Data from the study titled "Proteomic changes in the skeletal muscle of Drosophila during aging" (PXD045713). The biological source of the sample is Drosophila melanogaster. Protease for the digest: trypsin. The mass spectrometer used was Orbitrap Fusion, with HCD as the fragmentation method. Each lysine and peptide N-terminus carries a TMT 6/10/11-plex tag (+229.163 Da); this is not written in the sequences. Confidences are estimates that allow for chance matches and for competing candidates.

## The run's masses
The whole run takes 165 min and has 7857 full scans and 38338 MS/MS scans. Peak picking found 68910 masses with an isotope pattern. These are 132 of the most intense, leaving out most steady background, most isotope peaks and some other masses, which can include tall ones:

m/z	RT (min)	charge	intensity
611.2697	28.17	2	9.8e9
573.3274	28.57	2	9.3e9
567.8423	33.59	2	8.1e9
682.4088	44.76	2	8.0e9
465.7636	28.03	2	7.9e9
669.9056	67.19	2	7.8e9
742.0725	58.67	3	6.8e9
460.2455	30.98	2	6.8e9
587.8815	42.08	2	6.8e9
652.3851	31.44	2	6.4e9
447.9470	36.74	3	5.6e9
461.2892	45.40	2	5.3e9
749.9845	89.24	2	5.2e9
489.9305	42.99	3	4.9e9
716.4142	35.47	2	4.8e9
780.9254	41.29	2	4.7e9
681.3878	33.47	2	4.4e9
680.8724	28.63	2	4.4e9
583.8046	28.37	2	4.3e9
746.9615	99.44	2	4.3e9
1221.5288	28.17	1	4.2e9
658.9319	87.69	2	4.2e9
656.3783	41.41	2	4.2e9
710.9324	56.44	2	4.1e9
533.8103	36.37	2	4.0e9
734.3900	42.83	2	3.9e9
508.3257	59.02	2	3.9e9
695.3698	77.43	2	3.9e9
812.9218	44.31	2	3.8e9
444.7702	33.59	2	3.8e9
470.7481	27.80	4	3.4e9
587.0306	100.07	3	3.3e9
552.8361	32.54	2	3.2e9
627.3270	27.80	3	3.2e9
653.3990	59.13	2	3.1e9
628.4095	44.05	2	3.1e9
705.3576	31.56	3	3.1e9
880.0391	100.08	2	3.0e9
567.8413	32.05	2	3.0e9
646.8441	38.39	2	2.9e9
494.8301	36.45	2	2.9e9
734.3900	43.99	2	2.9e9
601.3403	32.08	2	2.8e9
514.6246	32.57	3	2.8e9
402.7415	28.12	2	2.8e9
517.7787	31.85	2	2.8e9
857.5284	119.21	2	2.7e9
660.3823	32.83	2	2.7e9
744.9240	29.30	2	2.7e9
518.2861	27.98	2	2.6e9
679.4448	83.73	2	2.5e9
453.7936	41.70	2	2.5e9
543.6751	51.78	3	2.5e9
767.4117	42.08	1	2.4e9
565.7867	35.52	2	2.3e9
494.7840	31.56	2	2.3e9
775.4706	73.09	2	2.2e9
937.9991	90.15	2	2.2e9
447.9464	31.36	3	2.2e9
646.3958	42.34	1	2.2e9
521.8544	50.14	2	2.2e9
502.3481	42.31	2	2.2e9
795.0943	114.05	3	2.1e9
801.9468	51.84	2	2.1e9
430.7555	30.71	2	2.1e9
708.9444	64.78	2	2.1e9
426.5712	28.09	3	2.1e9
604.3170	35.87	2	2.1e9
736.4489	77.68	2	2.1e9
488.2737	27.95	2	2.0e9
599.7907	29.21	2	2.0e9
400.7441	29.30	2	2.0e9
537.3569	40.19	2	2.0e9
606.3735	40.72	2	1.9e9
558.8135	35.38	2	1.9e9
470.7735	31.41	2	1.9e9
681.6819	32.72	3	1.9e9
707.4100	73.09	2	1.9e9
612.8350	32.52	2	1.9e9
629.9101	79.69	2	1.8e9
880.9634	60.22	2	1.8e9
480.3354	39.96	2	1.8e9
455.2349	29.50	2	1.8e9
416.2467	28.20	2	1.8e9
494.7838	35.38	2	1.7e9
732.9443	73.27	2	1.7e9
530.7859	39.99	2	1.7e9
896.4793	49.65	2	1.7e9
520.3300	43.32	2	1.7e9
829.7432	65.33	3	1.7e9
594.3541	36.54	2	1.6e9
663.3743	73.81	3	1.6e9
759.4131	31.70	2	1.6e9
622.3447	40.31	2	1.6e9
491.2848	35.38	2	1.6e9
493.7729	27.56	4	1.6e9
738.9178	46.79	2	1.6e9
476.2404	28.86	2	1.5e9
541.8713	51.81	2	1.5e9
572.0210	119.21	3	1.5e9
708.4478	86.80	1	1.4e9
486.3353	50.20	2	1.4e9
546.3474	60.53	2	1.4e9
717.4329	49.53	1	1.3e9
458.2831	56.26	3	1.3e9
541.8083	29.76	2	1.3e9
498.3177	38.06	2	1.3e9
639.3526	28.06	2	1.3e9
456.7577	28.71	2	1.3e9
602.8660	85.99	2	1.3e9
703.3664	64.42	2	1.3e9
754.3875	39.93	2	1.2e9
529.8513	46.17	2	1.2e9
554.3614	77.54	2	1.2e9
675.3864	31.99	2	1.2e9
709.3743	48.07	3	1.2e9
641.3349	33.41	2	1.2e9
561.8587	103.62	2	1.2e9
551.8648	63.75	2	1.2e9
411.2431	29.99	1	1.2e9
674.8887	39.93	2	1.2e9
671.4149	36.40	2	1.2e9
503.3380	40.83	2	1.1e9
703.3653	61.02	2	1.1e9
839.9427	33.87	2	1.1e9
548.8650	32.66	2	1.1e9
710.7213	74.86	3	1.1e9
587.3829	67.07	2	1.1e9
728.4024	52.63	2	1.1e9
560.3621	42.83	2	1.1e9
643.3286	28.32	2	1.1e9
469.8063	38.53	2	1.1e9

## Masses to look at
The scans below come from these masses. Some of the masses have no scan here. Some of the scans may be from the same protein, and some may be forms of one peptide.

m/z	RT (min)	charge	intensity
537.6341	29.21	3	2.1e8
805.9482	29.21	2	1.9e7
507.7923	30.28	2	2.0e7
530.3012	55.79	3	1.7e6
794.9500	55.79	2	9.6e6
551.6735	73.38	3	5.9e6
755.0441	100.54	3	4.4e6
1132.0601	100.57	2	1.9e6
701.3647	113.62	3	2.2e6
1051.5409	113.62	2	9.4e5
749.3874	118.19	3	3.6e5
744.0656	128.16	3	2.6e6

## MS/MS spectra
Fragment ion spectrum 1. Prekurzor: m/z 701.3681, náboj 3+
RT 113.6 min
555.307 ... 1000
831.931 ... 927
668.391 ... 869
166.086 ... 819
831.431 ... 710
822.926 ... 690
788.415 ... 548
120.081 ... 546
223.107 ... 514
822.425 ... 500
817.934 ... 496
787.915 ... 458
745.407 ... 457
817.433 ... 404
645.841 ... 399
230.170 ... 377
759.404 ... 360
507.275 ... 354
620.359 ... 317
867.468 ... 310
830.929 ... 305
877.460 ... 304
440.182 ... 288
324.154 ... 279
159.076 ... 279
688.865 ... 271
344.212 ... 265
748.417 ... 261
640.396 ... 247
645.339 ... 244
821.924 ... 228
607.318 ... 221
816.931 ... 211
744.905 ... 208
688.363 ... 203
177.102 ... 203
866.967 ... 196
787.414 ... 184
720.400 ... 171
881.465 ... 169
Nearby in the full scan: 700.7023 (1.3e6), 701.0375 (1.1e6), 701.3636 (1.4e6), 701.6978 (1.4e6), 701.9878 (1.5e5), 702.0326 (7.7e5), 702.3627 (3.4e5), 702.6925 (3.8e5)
Suggested sequence: NYLQELNDYLATPYR
Conf.: 90%
Other contenders: n/a
Interpreted peaks: intact tag 230.170 | b2 507.275 | b3 620.359 | b5 877.460 | b1 344.212 | b4 748.417 | y5 607.318 | y6 720.400

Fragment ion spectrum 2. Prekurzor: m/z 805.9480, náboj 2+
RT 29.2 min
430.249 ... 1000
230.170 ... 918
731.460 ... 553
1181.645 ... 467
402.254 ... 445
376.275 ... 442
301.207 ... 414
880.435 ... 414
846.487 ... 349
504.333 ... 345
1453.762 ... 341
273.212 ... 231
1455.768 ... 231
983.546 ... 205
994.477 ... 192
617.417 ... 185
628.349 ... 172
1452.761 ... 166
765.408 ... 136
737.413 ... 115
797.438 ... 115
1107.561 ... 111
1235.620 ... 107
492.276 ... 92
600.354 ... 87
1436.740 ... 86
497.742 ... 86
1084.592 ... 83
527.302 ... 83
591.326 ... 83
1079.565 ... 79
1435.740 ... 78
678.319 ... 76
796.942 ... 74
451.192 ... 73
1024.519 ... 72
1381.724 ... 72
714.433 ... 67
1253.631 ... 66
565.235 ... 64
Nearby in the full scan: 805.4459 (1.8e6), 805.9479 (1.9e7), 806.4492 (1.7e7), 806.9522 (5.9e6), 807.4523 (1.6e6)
Suggested sequence: AEPTHDNLQK
Conf.: 99%
Other contenders: n/a
Interpreted peaks: b2 430.249 | intact tag 230.170 | y4 731.460 | y8 1181.645 | a2 402.254 | y1 376.275 | b1 301.207 | b6 880.435 | y5 846.487 | y2 504.333 | a1 273.212 | y6 983.546 | b7 994.477 | y3 617.417 | b4 628.349 | b5 765.408 | a5 737.413 | parent-NH3 2+ 797.438 | b8 1107.561 | b9 1235.620 | y6 2+ 492.276 | a4 600.354 | b7 2+ 497.742 | y7 1084.592 | b3 527.302 | y8 2+ 591.326 | a8 1079.565 | internal PTHDNL 678.319 | parent-H2O 2+ 796.942 | internal PTHD 451.192 | y4-NH3 714.433 | internal PTHDN 565.235

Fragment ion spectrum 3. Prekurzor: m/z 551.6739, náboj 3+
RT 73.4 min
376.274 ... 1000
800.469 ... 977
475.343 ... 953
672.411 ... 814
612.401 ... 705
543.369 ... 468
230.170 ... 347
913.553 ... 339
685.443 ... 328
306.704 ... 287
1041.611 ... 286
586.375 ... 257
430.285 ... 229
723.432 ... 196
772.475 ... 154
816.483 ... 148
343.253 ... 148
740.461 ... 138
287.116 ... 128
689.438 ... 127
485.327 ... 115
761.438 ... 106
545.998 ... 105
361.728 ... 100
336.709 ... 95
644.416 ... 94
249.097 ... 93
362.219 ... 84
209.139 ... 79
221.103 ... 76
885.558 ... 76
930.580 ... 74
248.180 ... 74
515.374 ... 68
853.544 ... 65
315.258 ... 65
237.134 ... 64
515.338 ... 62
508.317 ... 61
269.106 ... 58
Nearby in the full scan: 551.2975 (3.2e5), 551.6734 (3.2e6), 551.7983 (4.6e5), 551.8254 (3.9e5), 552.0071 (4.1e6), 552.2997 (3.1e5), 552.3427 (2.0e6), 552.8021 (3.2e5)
Suggested sequence: LSLEQLQHVK
Conf.: 99%
Other contenders: n/a
Interpreted peaks: y1 376.274 | b5 800.469 | y2 475.343 | b4 672.411 | y3 612.401 | b3 543.369 | intact tag 230.170 | b6 913.553 | y3 2+ 306.704 | b7 1041.611 | b2 430.285 | y4-NH3 723.432 | a5 772.475 | b1 343.253 | y4 740.461 | parent-NH3 3+ 545.998 | a4 644.416 | y4-NH3 2+ 362.219 | internal HV-CO 209.139 | a6 885.558 | a3 515.374 | y5 853.544 | a1 315.258 | internal HV 237.134

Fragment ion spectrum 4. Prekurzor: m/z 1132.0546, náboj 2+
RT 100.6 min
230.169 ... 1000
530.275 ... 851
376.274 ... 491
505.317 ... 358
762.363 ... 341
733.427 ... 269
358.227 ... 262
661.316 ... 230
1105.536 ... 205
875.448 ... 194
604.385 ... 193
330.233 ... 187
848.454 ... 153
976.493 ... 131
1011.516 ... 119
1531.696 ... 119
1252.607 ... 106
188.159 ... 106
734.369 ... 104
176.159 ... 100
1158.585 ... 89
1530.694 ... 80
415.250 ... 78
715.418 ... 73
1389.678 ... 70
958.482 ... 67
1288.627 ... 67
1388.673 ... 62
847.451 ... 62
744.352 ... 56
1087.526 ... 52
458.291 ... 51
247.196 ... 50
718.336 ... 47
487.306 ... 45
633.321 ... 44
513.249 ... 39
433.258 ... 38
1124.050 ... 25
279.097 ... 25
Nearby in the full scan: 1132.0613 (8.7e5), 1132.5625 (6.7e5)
Suggested sequence: QGDMTLTEFYDEVEK
Conf.: 90%
Other contenders: n/a
Interpreted peaks: intact tag 230.169 | b3 530.275 | y1 376.274 | y2 505.317 | b5 762.363 | y4 733.427 | b1 358.227 | b4 661.316 | b8 1105.536 | b6 875.448 | y3 604.385 | a1 330.233 | y5 848.454 | b7 976.493 | y6 1011.516 | b11 isotope 1531.696 | b9 1252.607 | a5 734.369 | y7 1158.585 | b11 1530.694 | b2 415.250 | y4-H2O 715.418 | y9 isotope 1389.678 | b7-H2O 958.482 | y9 1388.673 | a6 847.451 | b5-H2O 744.352 | b8-H2O 1087.526 | y2-H2O 487.306 | a4 633.321 | b3-NH3 513.249 | internal YD 279.097

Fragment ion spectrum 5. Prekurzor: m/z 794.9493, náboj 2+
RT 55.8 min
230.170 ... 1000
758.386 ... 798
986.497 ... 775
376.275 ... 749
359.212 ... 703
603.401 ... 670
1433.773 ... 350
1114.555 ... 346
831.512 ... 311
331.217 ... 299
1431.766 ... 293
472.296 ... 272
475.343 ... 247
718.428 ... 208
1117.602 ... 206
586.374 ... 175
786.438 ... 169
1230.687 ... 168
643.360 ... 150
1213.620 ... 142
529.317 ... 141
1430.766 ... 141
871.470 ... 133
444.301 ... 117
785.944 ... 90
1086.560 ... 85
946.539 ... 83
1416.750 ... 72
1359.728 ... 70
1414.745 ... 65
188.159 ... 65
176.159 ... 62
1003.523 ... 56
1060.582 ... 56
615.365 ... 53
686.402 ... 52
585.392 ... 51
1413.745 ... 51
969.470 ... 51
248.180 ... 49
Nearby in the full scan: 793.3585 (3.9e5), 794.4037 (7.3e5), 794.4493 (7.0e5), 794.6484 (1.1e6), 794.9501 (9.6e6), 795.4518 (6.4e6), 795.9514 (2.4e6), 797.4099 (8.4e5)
Suggested sequence: ELGNDLDQVK
Conf.: 99%
Other contenders: n/a
Interpreted peaks: intact tag 230.170 | b5 758.386 | b7 986.497 | y1 376.275 | b1 359.212 | y3 603.401 | b8 1114.555 | y5 831.512 | a1 331.217 | b2 472.296 | y2 475.343 | y4 718.428 | y8 1117.602 | y3-NH3 586.374 | parent-NH3 2+ 786.438 | y9 1230.687 | b4 643.360 | b9 1213.620 | b3 529.317 | b6 871.470 | a2 444.301 | parent-H2O 2+ 785.944 | a8 1086.560 | y6 946.539 | y7 1060.582 | a4 615.365 | y3-H2O 585.392 | b7-NH3 969.470

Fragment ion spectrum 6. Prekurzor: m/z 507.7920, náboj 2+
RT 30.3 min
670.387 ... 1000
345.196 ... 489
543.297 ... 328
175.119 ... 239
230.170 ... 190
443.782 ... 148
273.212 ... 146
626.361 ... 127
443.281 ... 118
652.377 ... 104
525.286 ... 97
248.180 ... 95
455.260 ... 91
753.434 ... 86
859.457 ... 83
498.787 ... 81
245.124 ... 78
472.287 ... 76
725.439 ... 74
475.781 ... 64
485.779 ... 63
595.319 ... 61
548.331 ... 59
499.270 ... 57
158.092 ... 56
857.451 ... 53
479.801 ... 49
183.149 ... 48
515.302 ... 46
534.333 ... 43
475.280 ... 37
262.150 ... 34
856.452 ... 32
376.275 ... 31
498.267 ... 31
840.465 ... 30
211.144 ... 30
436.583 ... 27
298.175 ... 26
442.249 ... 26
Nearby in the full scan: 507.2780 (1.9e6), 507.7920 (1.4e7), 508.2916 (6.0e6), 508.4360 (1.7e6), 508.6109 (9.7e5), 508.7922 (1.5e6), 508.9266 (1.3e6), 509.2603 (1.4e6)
Suggested sequence: DPTPISR
Conf.: 98%
Other contenders: n/a
Interpreted peaks: y6 670.387 | b1 345.196 | b3 543.297 | y1 175.119 | intact tag 230.170 | y6-H2O 652.377 | b3-H2O 525.286 | y4-NH3 455.260 | b5 753.434 | parent-H2O 2+ 498.787 | y2-NH3 245.124 | y4 472.287 | a5 725.439 | y1-NH3 158.092 | internal PI-CO 183.149 | a3 515.302 | y2 262.150 | b6 840.465 | internal PI 211.144 | internal PIS 298.175 | b2 442.249

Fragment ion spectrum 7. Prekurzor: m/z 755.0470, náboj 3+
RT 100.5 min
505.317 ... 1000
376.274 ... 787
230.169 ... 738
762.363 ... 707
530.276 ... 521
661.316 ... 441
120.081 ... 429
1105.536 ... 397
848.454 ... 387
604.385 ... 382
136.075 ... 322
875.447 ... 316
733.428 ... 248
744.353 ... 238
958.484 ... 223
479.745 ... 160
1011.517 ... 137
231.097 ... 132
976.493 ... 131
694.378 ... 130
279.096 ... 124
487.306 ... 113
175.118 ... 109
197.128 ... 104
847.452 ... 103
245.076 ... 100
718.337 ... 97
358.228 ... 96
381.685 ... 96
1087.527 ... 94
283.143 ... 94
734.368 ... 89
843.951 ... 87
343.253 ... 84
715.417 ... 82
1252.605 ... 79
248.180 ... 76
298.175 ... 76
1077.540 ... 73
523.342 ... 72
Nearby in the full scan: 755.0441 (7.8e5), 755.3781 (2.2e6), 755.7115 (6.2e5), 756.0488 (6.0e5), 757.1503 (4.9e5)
Same neutral mass as scan 4, in a different charge state and at about the same time. The peaks in common include scan 4's b8, b9, y1, y2, y3, y4, y5 and y6.
Suggested sequence: QGDMTLTEFYDEVEK
Conf.: 99%
Other contenders: n/a
Interpreted peaks: y2 505.317 | y1 376.274 | intact tag 230.169 | b5 762.363 | b3 530.276 | b4 661.316 | immonium F 120.081 | b8 1105.536 | y5 848.454 | y3 604.385 | immonium Y 136.075 | b6 875.447 | y4 733.428 | b5-H2O 744.353 | b7-H2O 958.484 | y6 1011.517 | internal TE 231.097 | b7 976.493 | internal YD 279.096 | y2-H2O 487.306 | a6 847.452 | internal DE 245.076 | b1 358.228 | b8-H2O 1087.527 | a5 734.368 | y4-H2O 715.417 | b9 1252.605 | a8 1077.540

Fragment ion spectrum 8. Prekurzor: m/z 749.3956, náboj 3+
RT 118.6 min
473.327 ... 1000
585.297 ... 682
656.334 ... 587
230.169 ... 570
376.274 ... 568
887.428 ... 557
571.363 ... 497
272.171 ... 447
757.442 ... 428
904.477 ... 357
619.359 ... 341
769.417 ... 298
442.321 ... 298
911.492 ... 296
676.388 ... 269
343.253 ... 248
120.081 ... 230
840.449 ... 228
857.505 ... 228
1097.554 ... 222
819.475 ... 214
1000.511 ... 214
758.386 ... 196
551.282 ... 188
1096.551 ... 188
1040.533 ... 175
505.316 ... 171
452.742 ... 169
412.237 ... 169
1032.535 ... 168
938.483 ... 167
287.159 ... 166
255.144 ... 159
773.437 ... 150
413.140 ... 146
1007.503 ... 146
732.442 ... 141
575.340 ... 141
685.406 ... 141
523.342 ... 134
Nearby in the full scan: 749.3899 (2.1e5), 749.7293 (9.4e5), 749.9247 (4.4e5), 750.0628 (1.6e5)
Suggested sequence: TIMTFDSALAM(ox)SLNEK
Conf.: 98%
Other contenders: n/a
Interpreted peaks: intact tag 230.169 | y1 376.274 | y3 619.359 | b4 676.388 | immonium F 120.081 | b8 isotope 1097.554 | y5 819.475 | b8 1096.551 | y2 505.316 | b6 938.483 | b7-H2O 1007.503 | y4 732.442 | b3 575.340

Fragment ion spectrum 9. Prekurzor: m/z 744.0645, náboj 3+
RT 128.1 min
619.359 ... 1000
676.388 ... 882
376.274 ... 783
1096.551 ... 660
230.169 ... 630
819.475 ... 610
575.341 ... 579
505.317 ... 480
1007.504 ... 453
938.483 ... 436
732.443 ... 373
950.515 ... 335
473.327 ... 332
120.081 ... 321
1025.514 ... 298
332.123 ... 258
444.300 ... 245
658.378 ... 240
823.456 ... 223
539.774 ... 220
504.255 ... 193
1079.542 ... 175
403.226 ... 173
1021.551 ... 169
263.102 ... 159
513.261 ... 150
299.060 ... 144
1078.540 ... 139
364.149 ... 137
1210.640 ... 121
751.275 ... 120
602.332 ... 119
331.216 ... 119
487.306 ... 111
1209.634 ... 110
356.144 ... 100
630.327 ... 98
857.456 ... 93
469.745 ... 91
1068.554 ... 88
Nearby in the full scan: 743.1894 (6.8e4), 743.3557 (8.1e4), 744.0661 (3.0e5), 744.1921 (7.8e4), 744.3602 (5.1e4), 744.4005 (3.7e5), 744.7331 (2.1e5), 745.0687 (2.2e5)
Compared with scan 8, the neutral mass is about 15.99 Da lighter. Shared peaks include scan 8's b4, b6, b8, y1, y2, y3, y4 and y5.
Suggested sequence: TIMTFDSALAMSLNEK
Conf.: 99%
Other contenders: n/a
Interpreted peaks: y3 619.359 | b4 676.388 | y1 376.274 | b8 1096.551 | intact tag 230.169 | y5 819.475 | b3 575.341 | y2 505.317 | b7-H2O 1007.504 | b6 938.483 | y4 732.443 | y6 950.515 | immonium F 120.081 | b7 1025.514 | b2 444.300 | b4-H2O 658.378 | b5 823.456 | b8-H2O isotope 1079.542 | y7 1021.551 | internal FD 263.102 | b8-H2O 1078.540 | internal TFD 364.149 | b9 isotope 1210.640 | y3-NH3 602.332 | b1 331.216 | y2-H2O 487.306 | b9 1209.634 | a8 1068.554

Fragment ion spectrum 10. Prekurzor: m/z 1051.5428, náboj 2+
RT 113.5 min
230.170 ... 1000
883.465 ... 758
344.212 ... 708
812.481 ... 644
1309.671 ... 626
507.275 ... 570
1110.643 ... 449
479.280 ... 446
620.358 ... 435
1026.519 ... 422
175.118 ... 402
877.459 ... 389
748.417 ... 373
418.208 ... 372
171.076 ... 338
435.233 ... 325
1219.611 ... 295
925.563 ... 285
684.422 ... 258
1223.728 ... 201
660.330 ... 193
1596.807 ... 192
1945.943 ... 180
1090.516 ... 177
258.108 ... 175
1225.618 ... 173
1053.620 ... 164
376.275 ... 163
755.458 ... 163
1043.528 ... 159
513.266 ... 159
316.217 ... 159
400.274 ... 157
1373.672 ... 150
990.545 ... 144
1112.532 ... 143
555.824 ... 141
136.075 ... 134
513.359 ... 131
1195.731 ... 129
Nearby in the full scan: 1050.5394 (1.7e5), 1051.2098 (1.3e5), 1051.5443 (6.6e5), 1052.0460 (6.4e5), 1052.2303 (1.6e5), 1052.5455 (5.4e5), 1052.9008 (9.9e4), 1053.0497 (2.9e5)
The same neutral mass as scan 1, in a different charge state and at about the same time. The peaks in common include scan 1's b1, b2, b3, b4 and b5.
Suggested sequence: NYLQELNDYLATPYR
Conf.: 99%
Other contenders: n/a
Interpreted peaks: intact tag 230.170 | y7 883.465 | b1 344.212 | b2 507.275 | a2 479.280 | b3 620.358 | y1 175.118 | b5 877.459 | b4 748.417 | y3-NH3 418.208 | y3 435.233 | b8 1219.611 | internal QE 258.108 | y10 1225.618 | a1 316.217 | b6 990.545 | y9 1112.532 | immonium Y 136.075

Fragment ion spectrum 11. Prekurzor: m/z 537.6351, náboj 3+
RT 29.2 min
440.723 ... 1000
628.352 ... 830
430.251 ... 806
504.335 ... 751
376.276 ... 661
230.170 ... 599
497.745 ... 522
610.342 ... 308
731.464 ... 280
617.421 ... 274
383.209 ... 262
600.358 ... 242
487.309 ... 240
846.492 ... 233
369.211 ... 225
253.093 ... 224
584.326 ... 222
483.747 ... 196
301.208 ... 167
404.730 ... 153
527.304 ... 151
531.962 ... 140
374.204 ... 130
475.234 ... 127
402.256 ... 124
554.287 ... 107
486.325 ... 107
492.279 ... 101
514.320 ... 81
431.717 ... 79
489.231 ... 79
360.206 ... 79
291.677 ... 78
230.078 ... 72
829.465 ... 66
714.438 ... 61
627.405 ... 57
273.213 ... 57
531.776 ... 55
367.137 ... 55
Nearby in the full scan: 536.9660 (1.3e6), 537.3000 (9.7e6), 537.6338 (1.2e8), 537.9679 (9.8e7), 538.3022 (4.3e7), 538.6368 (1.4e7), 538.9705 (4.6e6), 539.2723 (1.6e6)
The same neutral mass as scan 2, in a different charge state and at about the same time. Shared peaks include that scan's b4, b7 2+, y1, y2, y3, y4, y5 and y6 2+.
Suggested sequence: AEPTHDNLQK
Conf.: 99%
Other contenders: n/a
Interpreted peaks: b6 2+ 440.723 | b4 628.352 | b2 430.251 | y2 504.335 | y1 376.276 | intact tag 230.170 | b7 2+ 497.745 | b4-H2O 610.342 | y4 731.464 | y3 617.421 | b5 2+ 383.209 | a4 600.358 | y2-NH3 487.309 | y5 846.492 | internal HD 253.093 | b1 301.208 | b3 527.304 | parent-NH3 3+ 531.962 | b5-H2O 2+ 374.204 | a2 402.256 | b8 2+ 554.287 | y2-H2O 486.325 | y6 2+ 492.279 | b6-H2O 2+ 431.717 | b7-NH3 2+ 489.231 | internal DN 230.078 | y5-NH3 829.465 | y4-NH3 714.438 | a1 273.213 | internal HDN 367.137

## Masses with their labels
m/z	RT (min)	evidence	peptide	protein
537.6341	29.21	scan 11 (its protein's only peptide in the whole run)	AEPTHDNLQK	Pdk (rests on one peptide)
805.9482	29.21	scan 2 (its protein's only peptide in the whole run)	AEPTHDNLQK	Pdk (rests on one peptide)
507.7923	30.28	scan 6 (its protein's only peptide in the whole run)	DPTPISR	Cda5 (rests on one peptide)
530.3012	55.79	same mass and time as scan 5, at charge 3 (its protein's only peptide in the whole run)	ELGNDLDQVK	Prp31 (rests on one peptide)
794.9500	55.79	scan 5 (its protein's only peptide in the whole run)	ELGNDLDQVK	Prp31 (rests on one peptide)
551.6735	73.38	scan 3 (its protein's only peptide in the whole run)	LSLEQLQHVK	ArgRS-m (rests on one peptide)
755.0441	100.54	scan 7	QGDMTLTEFYDEVEK	gag
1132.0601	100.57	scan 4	QGDMTLTEFYDEVEK	gag
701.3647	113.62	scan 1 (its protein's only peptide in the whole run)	NYLQELNDYLATPYR	dock (rests on one peptide)
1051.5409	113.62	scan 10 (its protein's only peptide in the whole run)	NYLQELNDYLATPYR	dock (rests on one peptide)
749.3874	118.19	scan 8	TIMTFDSALAM(ox)SLNEK	gag
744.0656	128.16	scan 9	TIMTFDSALAMSLNEK	gag

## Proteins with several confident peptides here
- Scans 4, 7, 8 and 9: 2 peptides of Gag protein (gag, O01350). These scans cover residues 209-223 and 232-247 of its 497 residues.